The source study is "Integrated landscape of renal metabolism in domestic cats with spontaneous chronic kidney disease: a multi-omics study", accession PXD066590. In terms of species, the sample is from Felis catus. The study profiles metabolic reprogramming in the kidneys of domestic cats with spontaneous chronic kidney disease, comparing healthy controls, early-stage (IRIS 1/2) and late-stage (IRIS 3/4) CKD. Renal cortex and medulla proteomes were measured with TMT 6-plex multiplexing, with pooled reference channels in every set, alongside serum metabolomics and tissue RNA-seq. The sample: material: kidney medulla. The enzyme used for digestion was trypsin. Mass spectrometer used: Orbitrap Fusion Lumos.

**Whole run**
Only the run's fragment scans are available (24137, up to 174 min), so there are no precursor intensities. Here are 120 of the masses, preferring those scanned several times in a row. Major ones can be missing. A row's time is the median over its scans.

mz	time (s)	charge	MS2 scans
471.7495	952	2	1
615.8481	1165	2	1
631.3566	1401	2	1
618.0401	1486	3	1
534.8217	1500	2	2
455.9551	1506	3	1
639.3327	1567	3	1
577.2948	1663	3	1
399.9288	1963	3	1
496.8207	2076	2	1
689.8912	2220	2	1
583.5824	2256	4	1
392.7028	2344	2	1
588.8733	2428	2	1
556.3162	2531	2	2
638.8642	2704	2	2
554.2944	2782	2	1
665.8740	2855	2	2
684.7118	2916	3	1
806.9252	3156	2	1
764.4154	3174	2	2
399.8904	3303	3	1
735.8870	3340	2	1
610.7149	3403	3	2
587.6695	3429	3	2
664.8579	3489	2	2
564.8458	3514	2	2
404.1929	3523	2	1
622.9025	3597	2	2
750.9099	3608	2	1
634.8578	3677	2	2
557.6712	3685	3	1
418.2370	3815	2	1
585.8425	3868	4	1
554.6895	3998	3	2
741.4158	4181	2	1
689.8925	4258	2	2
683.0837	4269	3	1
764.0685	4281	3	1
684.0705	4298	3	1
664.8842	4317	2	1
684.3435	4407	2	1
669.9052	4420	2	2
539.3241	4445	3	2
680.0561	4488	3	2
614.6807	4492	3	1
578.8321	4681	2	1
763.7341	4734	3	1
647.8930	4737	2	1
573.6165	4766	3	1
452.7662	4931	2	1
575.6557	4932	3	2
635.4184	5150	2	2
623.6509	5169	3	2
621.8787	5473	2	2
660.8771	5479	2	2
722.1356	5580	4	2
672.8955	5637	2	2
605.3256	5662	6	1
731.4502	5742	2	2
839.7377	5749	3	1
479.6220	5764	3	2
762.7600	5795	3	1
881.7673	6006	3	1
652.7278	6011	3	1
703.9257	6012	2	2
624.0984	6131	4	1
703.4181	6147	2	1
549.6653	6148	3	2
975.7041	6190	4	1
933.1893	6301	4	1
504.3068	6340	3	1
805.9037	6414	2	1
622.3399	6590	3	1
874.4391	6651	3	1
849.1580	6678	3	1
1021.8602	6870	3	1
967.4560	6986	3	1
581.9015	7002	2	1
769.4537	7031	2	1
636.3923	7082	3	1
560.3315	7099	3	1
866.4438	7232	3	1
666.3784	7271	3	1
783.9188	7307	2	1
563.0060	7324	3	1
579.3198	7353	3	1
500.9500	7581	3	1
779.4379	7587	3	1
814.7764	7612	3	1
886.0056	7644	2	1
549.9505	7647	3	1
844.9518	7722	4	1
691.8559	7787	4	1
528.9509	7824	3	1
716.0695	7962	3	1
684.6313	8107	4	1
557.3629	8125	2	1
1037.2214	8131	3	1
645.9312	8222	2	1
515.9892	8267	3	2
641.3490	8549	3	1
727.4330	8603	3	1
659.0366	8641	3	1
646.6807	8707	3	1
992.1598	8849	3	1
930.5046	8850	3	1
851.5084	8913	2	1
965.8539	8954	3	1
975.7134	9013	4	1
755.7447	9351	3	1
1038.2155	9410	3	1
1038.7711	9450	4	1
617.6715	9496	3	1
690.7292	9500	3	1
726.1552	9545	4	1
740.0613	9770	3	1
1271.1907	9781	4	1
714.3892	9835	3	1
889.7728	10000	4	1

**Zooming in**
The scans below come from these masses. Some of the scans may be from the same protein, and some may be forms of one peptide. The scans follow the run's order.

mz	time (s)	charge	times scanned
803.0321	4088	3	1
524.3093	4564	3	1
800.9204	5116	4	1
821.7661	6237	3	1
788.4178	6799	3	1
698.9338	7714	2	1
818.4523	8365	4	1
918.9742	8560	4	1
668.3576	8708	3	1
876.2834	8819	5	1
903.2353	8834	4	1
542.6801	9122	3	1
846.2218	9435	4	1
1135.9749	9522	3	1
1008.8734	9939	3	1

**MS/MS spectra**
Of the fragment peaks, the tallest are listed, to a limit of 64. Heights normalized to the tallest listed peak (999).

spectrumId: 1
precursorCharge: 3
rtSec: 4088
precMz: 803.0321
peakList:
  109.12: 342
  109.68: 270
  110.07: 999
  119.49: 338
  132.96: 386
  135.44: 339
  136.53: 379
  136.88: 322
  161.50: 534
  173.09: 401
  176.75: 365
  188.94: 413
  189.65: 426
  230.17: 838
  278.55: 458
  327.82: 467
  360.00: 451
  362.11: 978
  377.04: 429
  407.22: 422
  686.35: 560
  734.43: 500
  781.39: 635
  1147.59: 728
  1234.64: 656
Peptide candidates: no reliable match

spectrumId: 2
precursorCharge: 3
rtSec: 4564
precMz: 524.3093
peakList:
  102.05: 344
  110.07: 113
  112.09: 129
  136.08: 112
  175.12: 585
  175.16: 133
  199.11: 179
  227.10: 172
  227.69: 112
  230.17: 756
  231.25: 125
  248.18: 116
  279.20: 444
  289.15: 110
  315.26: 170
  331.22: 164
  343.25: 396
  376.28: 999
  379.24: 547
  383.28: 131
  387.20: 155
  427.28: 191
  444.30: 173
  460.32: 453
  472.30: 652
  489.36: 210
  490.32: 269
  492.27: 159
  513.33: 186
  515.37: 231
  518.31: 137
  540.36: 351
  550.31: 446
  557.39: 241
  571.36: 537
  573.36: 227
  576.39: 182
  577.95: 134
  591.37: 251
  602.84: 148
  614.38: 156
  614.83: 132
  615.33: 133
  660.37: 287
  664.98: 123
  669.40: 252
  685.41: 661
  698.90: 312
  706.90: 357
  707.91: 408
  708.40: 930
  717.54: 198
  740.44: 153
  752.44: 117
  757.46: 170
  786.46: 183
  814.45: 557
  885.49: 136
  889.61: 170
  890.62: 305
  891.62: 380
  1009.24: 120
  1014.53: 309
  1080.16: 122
Peptide candidates:
  [TMT6plex]-LEVNEAELLRR, probability 0.99
Source protein: Caveolae associated protein 1 (CAVIN1, A0ABI7WNE3)
Fragment annotation:
y1 175.12
y2 331.22
y3 444.30
y4 557.39
y4++ 279.20
y6 757.46
y6++ 379.24
y9++ 550.31
y10++ 614.83
b1 343.25
b2 472.30
b3 571.36
b4 685.41
b5 814.45
b6 885.49
b7 1014.53
b10++ 698.90
y3-NH3 427.28
y4-NH3 540.36
y5-NH3 669.40
y6-NH3 740.44
y8-NH3++ 492.27
a1 315.26
a5 786.46
p-H2O+++ 518.31
LLR internal 383.28
imm. E 102.05
imm. R-NH3 112.09
whole tag 230.17
y10++ iso1 615.33

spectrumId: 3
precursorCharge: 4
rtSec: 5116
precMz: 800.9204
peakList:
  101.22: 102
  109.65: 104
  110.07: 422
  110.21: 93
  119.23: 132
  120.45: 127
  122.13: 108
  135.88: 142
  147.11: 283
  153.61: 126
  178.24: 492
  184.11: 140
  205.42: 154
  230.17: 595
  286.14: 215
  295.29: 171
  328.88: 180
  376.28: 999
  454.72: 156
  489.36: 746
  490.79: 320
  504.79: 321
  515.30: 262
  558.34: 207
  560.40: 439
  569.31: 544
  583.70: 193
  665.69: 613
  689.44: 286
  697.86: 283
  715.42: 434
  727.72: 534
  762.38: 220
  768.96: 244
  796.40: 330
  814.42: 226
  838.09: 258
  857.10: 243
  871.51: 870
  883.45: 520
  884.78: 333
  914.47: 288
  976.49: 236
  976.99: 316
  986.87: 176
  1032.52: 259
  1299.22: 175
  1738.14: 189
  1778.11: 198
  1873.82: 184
Peptide candidates:
  GVEVTVGHEQEEGGK[TMT6plex]WPYAGTAEAIK[TMT6plex], probability 0.90
Source protein: ES1 protein homolog, mitochondrial (A0ABI7YWJ1)
Fragment annotation:
y1 376.28
y2 489.36
y3 560.40
y4 689.44
b3 286.14
b9++ 454.72
b15++ 883.45
b16++ 976.49
imm. H 110.07
whole tag 230.17
b16++ iso1 976.99

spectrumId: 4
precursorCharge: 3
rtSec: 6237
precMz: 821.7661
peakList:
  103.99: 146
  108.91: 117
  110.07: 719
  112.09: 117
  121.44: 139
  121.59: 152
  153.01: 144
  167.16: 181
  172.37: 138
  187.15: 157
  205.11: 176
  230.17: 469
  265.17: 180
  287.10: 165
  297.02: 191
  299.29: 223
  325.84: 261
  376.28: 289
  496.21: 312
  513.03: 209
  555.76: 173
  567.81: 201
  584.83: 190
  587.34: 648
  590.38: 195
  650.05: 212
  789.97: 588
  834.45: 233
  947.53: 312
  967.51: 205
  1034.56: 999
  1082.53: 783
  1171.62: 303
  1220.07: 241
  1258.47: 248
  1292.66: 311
Peptide candidates:
  [TMT6plex]-TQQPPADDPLHSLTYGQLPR, probability 0.90
Source protein: CASK interacting protein 2 (CASKIN2, A0ABI8AM49)
Fragment annotation:
y7 834.45
y8 947.53
y9 1034.56
y10 1171.62
b3 587.34
b7 967.51
b8 1082.53
b10 1292.66
PPADD internal 496.21
imm. H 110.07
imm. R-NH3 112.09
whole tag 230.17

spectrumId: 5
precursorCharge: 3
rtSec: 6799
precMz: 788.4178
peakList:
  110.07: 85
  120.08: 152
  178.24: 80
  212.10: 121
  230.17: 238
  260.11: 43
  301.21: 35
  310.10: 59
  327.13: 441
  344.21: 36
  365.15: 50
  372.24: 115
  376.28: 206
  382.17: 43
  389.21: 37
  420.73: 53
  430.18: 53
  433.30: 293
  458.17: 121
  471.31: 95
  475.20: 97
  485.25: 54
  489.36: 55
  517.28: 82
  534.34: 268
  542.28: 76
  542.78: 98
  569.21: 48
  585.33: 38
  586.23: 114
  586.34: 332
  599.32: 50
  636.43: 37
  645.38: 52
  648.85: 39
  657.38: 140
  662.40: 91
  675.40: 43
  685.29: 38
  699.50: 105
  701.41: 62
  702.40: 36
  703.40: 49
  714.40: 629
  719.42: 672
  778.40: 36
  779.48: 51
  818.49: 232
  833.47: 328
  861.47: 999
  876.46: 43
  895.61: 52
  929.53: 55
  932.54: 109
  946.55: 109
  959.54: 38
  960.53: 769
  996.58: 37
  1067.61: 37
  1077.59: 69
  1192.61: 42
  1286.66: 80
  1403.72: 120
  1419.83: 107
Peptide candidates:
  [TMT6plex]-AAVDAGFVPNDMQVGQTGK[TMT6plex], probability 0.99
Source protein: Electron transfer flavoprotein subunit alpha, mitochondrial (ETFA, A0ABI7Y222)
Fragment annotation:
y1 376.28
y2 433.30
y3 534.34
y4 662.40
y5 719.42
y6 818.49
y7 946.55
y8 1077.59
y9 1192.61
y11 1403.72
b1 301.21
b2 372.24
b3 471.31
b4 586.34
b5 657.38
b6 714.40
b7 861.47
b8 960.53
b11 1286.66
y4-NH3 645.38
y5-H2O 701.41
y5-NH3 702.40
y7-NH3 929.53
a7 833.47
a8 932.54
PN internal 212.10
MQ internal 260.11
PND internal 327.13
PNDM internal 458.17
PNDMQ internal 586.23
PNDMQV internal 685.29
imm. F 120.08
whole tag 230.17

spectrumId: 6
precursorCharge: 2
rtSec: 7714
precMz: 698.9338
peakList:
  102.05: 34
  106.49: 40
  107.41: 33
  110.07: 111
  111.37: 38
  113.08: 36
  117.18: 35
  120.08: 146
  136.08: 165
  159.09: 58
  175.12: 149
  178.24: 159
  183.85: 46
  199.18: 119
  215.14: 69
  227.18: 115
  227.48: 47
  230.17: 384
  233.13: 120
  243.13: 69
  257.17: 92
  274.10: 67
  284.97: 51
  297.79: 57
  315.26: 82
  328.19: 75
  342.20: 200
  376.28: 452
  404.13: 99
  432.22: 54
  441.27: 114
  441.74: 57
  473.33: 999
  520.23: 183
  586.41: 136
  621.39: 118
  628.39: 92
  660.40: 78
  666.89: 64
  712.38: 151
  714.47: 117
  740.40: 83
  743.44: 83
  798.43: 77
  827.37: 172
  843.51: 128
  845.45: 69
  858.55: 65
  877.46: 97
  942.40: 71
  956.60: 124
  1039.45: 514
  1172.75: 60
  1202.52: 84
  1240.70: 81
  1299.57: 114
Peptide candidates:
  ILDVLEQIPK[TMT6plex], probability 0.99
Source protein: NADH dehydrogenase [ubiquinone] 1 alpha subcomplex subunit 5 (NDUFA5, A0ABI7W182)
Fragment annotation:
y1 376.28
y2 473.33
y3 586.41
y4 714.47
y5 843.51
y6 956.60
b2 227.18
b3 342.20
b4 441.27
a2 199.18
LDV internal 328.19
imm. E 102.05
whole tag 230.17

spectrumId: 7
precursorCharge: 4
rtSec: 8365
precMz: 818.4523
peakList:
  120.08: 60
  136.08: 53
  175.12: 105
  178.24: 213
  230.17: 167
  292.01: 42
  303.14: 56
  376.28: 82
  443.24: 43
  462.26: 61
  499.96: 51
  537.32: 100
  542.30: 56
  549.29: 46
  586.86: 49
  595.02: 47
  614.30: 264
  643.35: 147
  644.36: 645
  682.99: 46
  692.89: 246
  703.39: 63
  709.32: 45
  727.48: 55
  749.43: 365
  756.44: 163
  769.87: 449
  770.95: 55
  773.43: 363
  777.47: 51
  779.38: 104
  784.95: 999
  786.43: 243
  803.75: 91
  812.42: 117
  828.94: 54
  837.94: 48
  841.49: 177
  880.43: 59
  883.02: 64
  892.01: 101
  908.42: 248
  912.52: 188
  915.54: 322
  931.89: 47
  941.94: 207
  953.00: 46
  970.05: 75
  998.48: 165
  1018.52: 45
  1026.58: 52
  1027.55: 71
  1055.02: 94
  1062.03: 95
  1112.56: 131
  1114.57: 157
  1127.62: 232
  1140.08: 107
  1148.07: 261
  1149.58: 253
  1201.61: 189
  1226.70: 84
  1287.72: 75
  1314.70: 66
Peptide candidates:
  [TMT6plex]-KYRIPADVDPLAITSSLSSDGVLTVNGPR, probability 0.90
  K[TMT6plex]YRIPADVDPLAITSSLSSDGVLTVNGPR, probability 0.10
Source protein: Alpha-crystallin B chain (CRYAB, A0ABI7Z4K2)
Fragment annotation under the best match:
y1 175.12
y4 443.24
y5 542.30
y6 643.35
y7 756.44
y9 912.52
y10 1027.55
y12 1201.61
y13 1314.70
b7++ 537.32
b8++ 586.86
b9 1287.72
b9++ 644.36
b10++ 692.89
b10+++ 462.26
b11++ 749.43
b11+++ 499.96
b12++ 784.95
b13++ 841.49
b14++ 892.01
b14+++ 595.02
b14-H2O++ 883.02
b16-H2O++ 970.05
b17-H2O++ 1026.58
imm. Y 136.08
whole tag 230.17

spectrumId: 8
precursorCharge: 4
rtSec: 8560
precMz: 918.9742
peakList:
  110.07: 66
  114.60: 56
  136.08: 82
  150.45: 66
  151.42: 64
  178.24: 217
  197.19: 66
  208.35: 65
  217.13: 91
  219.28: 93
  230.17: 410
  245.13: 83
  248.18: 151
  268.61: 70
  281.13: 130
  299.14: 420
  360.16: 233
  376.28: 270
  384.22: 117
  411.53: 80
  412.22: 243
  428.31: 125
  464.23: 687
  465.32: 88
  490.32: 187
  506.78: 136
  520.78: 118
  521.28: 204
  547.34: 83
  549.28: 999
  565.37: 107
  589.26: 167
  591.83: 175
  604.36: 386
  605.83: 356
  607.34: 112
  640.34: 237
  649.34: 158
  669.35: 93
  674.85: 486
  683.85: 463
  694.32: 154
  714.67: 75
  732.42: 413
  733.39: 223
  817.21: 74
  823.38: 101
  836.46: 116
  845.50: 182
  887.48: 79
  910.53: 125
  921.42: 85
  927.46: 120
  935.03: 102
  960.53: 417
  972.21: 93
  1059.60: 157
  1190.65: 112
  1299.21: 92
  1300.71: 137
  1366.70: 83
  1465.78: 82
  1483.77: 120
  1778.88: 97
Peptide candidates:
  [TMT6plex]-VVHC[Carbamidomethyl]SDLGLSSVPSNIPFDTQMVDLQNNK[TMT6plex], probability 0.99
Source protein: Asporin (ASPN, A0ABI7X2L0)
Fragment annotation:
y1 376.28
y2 490.32
y3 604.36
y4 732.42
y5 845.50
y6 960.53
y7 1059.60
y8 1190.65
y13 1778.88
b2 428.31
b3 565.37
b6 927.46
b6++ 464.23
b7++ 520.78
b8++ 549.28
b9++ 605.83
b10++ 649.34
b12 1483.77
b10-H2O++ 640.34
b11-H2O 1366.70
b11-H2O++ 683.85
b12-H2O 1465.78
b12-H2O++ 733.39
PF-CO internal 217.13
PF internal 245.13
PSN-H2O internal 281.13
PSN internal 299.14
PFD internal 360.16
PSNI internal 412.22
PFDTQ internal 589.26
imm. H 110.07
whole tag 230.17

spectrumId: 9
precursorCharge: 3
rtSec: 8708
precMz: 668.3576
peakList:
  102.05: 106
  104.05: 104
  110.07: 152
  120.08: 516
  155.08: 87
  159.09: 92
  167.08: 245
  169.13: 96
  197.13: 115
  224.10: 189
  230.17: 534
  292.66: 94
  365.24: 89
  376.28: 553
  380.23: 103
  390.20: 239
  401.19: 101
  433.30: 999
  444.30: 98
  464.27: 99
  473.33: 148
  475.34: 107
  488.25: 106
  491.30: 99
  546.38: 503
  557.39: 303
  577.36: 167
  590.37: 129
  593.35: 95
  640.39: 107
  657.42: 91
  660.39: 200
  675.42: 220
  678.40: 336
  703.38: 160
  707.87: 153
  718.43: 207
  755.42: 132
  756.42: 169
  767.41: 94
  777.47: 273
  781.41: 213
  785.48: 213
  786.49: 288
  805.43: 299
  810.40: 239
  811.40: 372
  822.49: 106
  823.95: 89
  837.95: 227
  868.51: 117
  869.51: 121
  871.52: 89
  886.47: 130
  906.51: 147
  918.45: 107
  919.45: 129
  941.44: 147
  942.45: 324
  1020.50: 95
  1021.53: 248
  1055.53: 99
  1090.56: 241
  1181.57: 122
Peptide candidates:
  [TMT6plex]-SFLTVEDC[Carbamidomethyl]FELGK[TMT6plex], probability 0.99
Source protein: Prolyl 4-hydroxylase subunit alpha-1 (P4HA1, A0ABI7YME2)
Fragment annotation:
y1 376.28
y2 433.30
y3 546.38
y4 675.42
y5 822.49
b2 464.27
b3 577.36
b4 678.40
b5 777.47
b6 906.51
b8 1181.57
y4-H2O 657.42
b4-H2O 660.39
FEL internal 390.20
imm. E 102.05
imm. F 120.08
whole tag 230.17

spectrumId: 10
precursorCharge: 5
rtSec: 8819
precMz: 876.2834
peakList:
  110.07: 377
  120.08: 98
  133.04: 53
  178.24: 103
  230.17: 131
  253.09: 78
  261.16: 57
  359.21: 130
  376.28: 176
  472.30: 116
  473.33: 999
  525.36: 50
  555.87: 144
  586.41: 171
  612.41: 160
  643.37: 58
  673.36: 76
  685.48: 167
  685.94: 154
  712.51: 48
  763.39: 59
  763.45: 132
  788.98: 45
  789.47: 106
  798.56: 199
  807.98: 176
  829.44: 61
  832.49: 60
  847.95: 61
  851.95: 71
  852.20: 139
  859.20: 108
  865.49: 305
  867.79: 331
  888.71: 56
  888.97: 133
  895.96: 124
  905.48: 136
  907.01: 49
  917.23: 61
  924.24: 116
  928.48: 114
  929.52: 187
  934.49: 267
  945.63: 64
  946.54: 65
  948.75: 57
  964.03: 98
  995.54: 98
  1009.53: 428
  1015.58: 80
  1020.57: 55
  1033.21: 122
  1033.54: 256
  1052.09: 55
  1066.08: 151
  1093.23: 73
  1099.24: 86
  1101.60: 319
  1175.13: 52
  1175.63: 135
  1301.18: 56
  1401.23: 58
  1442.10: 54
Peptide candidates:
  [TMT6plex]-EIPAK[TMT6plex]IIFEDDQC[Carbamidomethyl]LAFHDISPQAPTHFLVIPK[TMT6plex], probability 0.99
Source protein: Histidine triad nucleotide binding protein 1 (HINT1, A0ABI7YBX7)
Fragment annotation:
y1 376.28
y2 473.33
y3 586.41
y4 685.48
y5 798.56
y6 945.63
y12++ 788.98
y13++ 832.49
y15++ 946.54
b1 359.21
b2 472.30
b6++ 555.87
b7++ 612.41
b8++ 685.94
b10++ 807.98
b11++ 865.49
b12++ 929.52
b13++ 1009.53
b14++ 1066.08
b15++ 1101.60
b16++ 1175.13
b17+++ 829.44
b18++ 1301.18
b18+++ 867.79
b19+++ 905.48
b20++ 1401.23
b20+++ 934.49
b23+++ 1033.21
b25+++ 1099.24
HD internal 253.09
IF internal 261.16
imm. H 110.07
imm. F 120.08
imm. C(cam) 133.04
whole tag 230.17
b23+++ iso1 1033.54
b16++ iso1 1175.63

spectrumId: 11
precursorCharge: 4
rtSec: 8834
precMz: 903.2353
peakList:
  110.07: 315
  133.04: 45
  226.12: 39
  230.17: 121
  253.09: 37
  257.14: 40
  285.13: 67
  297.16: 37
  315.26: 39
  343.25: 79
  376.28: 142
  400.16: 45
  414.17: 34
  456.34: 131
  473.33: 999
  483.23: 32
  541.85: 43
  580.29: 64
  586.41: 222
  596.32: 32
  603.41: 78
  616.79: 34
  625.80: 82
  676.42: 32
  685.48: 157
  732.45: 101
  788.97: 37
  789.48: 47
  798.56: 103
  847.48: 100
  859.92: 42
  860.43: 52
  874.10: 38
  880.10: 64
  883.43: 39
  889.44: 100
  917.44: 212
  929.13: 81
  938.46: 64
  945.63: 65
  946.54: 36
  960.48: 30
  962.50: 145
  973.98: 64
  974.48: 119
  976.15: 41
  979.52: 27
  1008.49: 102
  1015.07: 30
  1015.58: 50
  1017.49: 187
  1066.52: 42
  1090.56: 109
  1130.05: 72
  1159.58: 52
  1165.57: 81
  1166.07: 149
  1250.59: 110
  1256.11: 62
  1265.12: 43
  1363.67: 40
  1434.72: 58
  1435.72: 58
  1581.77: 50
Relative to scan 10, the neutral mass is about 767.47 Da lighter. Recurring here: scan 10's y1, y2, y3, y4, y5, y6, y12++ and y15++. Shifted by that mass, divided by the ion's charge: scan 10's b18++ to 917.44 (b13++ here), b20++ to 1017.49 (b15++ here).
Peptide candidates:
  [TMT6plex]-IIFEDDQC[Carbamidomethyl]LAFHDISPQAPTHFLVIPK[TMT6plex], probability 0.99
Source protein: Histidine triad nucleotide binding protein 1 (HINT1, A0ABI7YBX7)
Fragment annotation:
y1 376.28
y2 473.33
y3 586.41
y4 685.48
y5 798.56
y6 945.63
y7++ 541.85
y10++ 676.42
y12++ 788.97
y15++ 946.54
y16++ 1015.07
b1 343.25
b2 456.34
b3 603.41
b4 732.45
b5 847.48
b6 962.50
b7 1090.56
b8 1250.59
b9 1363.67
b10 1434.72
b11 1581.77
b12++ 859.92
b13++ 917.44
b14++ 973.98
b15++ 1017.49
b17++ 1130.05
b18++ 1165.57
b15-H2O++ 1008.49
b20-NH3++ 1256.11
a1 315.26
PQ internal 226.12
HD internal 253.09
FH-CO internal 257.14
FH internal 285.13
PQA internal 297.16
FHD internal 400.16
PTHF internal 483.23
PTHFL internal 596.32
imm. H 110.07
imm. C(cam) 133.04
whole tag 230.17
y12++ iso1 789.48
b12++ iso1 860.43
b14++ iso1 974.48
y16++ iso1 1015.58
b18++ iso1 1166.07
b10 iso1 1435.72

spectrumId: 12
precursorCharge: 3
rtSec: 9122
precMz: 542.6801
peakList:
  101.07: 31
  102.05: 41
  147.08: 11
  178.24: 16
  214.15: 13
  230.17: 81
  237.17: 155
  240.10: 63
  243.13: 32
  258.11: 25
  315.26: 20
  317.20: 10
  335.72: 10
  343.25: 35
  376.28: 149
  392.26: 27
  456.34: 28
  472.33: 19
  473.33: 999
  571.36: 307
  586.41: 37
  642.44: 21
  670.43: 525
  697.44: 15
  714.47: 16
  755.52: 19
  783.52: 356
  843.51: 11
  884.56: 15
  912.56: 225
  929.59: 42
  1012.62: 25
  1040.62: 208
Against scan 6, this peptide measures about 229.17 Da heavier. Recurring here: scan 6's y1, y2, y3, y4 and y5. Shifted by that mass: scan 6's b2 to 456.34, b3 to 571.36, b4 to 670.43.
Peptide candidates:
  [TMT6plex]-ILDVLEQIPK[TMT6plex], probability 0.99
Source protein: NADH dehydrogenase [ubiquinone] 1 alpha subcomplex subunit 5 (NDUFA5, A0ABI7W182)
Fragment annotation:
y1 376.28
y2 473.33
y2++ 237.17
y3 586.41
y4 714.47
y5 843.51
b1 343.25
b2 456.34
b3 571.36
b4 670.43
b5 783.52
b6 912.56
b7 1040.62
y4-NH3 697.44
a1 315.26
a4 642.44
a5 755.52
a6 884.56
a7 1012.62
EQ-H2O internal 240.10
LE internal 243.13
EQ internal 258.11
imm. Q 101.07
imm. E 102.05
whole tag 230.17

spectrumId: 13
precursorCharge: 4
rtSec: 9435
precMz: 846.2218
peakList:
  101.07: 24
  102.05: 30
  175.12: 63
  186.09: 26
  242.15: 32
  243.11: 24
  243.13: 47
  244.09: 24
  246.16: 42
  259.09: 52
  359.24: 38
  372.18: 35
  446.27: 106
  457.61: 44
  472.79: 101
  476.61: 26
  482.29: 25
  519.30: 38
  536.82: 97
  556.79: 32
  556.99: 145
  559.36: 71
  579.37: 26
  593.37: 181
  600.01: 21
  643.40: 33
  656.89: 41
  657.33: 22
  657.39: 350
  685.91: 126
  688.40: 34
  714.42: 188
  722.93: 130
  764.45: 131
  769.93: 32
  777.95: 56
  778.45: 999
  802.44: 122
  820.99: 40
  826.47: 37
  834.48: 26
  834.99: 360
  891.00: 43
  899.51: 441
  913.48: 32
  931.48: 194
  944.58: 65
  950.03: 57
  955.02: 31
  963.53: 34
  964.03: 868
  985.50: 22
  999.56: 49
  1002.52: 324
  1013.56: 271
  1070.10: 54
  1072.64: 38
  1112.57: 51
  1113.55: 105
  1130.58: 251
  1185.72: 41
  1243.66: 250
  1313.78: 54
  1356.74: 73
Peptide candidates:
  [TMT6plex]-K[TMT6plex]LEDQLQGGQLEEVILQAENELSLAR, probability 0.99
Source protein: NADH dehydrogenase [ubiquinone] 1 alpha subcomplex subunit 5 (NDUFA5, A0ABI7W182)
Fragment annotation:
y1 175.12
y2 246.16
y3 359.24
y4 446.27
y5 559.36
y6 688.40
y7 802.44
y8 931.48
y9 1002.52
y10 1130.58
y11 1243.66
y12 1356.74
b4 944.58
b4++ 472.79
b5 1072.64
b5++ 536.82
b6 1185.72
b6++ 593.37
b7 1313.78
b7++ 657.39
b8++ 685.91
b9++ 714.42
b10++ 778.45
b11++ 834.99
b12++ 899.51
b13++ 964.03
b14++ 1013.56
b15++ 1070.10
y8-H2O 913.48
y9-NH3 985.50
y10-H2O 1112.57
y10-NH3 1113.55
y10-H2O++ 556.79
b10-NH3++ 769.93
b11-NH3++ 826.47
b12-NH3++ 891.00
b13-H2O++ 955.02
QG internal 186.09
QL internal 242.15
QGG internal 243.11
LE internal 243.13
DQ internal 244.09
EE internal 259.09
LEE internal 372.18
imm. Q 101.07
imm. E 102.05

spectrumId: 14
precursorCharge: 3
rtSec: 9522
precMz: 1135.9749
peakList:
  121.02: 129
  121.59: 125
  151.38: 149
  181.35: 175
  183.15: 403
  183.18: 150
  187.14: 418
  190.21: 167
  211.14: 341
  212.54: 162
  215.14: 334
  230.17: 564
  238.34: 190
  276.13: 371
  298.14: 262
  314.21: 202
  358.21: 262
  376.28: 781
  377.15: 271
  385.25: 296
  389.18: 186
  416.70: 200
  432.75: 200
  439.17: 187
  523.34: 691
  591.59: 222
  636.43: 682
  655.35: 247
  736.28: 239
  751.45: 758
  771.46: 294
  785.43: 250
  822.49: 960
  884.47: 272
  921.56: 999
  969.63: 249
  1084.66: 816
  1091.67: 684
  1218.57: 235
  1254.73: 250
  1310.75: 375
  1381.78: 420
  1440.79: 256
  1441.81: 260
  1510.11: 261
Peptide candidates:
  TIVAINK[TMT6plex]DPEAPIFQVADYGIVADLFK[TMT6plex], probability 0.99
Source protein: Electron transfer flavoprotein subunit alpha, mitochondrial (ETFA, A0ABI7Y222)
Fragment annotation:
y1 376.28
y2 523.34
y3 636.43
y4 751.45
y5 822.49
y6 921.56
y8 1091.67
y9 1254.73
y11 1440.79
b2 215.14
b3 314.21
b4 385.25
b7 969.63
b8 1084.66
b10 1310.75
b11 1381.78
a2 187.14
PI-CO internal 183.15
PI internal 211.14
FQ internal 276.13
PEA internal 298.14
PIF internal 358.21
PEAPIF internal 655.35
whole tag 230.17

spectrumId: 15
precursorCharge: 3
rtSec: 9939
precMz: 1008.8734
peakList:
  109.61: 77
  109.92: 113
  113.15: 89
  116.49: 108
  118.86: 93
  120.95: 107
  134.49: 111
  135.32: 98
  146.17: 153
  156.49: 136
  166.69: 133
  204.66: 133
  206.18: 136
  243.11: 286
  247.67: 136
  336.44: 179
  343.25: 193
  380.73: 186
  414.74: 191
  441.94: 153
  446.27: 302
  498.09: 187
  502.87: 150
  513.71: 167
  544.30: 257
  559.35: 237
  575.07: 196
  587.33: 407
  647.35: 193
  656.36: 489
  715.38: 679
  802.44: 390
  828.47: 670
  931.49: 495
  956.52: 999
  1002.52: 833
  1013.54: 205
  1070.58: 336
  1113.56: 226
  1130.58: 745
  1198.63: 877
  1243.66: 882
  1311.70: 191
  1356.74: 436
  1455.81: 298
Against scan 13, the neutral mass is about 357.26 Da lighter. Shared peaks include scan 13's y4, y5, y7, y8, y9, y10, y11 and y12. Shifted by that mass: scan 13's b4 to 587.33 (b3 here), b5 to 715.38 (b4 here), b6 to 828.47 (b5 here), b7 to 956.52 (b6 here).
Peptide candidates:
  [TMT6plex]-LEDQLQGGQLEEVILQAENELSLAR, probability 0.99
Source protein: NADH dehydrogenase [ubiquinone] 1 alpha subcomplex subunit 5 (NDUFA5, A0ABI7W182)
Fragment annotation:
y4 446.27
y5 559.35
y7 802.44
y8 931.49
y9 1002.52
y10 1130.58
y11 1243.66
y12 1356.74
y13 1455.81
b1 343.25
b3 587.33
b4 715.38
b5 828.47
b6 956.52
b7 1013.54
b8 1070.58
b9 1198.63
b10 1311.70
y10-NH3 1113.56
QGG internal 243.11

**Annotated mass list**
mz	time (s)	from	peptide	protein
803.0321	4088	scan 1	unknown	-
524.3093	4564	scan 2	[TMT6plex]-LEVNEAELLRR	CAVIN1
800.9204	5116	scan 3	GVEVTVGHEQEEGGK[TMT6plex]WPYAGTAEAIK[TMT6plex]	ES1 protein homolog, mitochondrial (A0ABI7YWJ1)
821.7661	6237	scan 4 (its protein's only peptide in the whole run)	[TMT6plex]-TQQPPADDPLHSLTYGQLPR	CASKIN2 (rests on one peptide)
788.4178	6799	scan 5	[TMT6plex]-AAVDAGFVPNDMQVGQTGK[TMT6plex]	ETFA
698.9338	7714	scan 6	ILDVLEQIPK[TMT6plex]	NDUFA5
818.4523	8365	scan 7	[TMT6plex]-KYRIPADVDPLAITSSLSSDGVLTVNGPR (site uncertain)	CRYAB
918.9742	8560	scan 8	[TMT6plex]-VVHC[Carbamidomethyl]SDLGLSSVPSNIPFDTQMVDLQNNK[TMT6plex]	ASPN
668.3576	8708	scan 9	[TMT6plex]-SFLTVEDC[Carbamidomethyl]FELGK[TMT6plex]	P4HA1
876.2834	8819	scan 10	[TMT6plex]-EIPAK[TMT6plex]IIFEDDQC[Carbamidomethyl]LAFHDISPQAPTHFLVIPK[TMT6plex]	HINT1
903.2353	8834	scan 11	[TMT6plex]-IIFEDDQC[Carbamidomethyl]LAFHDISPQAPTHFLVIPK[TMT6plex]	HINT1
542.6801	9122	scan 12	[TMT6plex]-ILDVLEQIPK[TMT6plex]	NDUFA5
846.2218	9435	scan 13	[TMT6plex]-K[TMT6plex]LEDQLQGGQLEEVILQAENELSLAR	NDUFA5
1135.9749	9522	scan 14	TIVAINK[TMT6plex]DPEAPIFQVADYGIVADLFK[TMT6plex]	ETFA
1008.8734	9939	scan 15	[TMT6plex]-LEDQLQGGQLEEVILQAENELSLAR	NDUFA5

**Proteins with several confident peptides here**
- Scans 5 and 14: 2 peptides of Electron transfer flavoprotein subunit alpha, mitochondrial (ETFA, A0ABI7Y222). These scans cover residues 335-353 and 380-406 of its 418 residues.
- Scans 6, 12, 13 and 15: 3 peptides of NADH dehydrogenase [ubiquinone] 1 alpha subcomplex subunit 5 (NDUFA5, A0ABI7W182). These scans cover residues 31-40 and 67-92 of its 117 residues.
- Scans 10 and 11: 2 peptides of Histidine triad nucleotide binding protein 1 (HINT1, A0ABI7YBX7). These scans cover residues 26-57 of its 126 residues.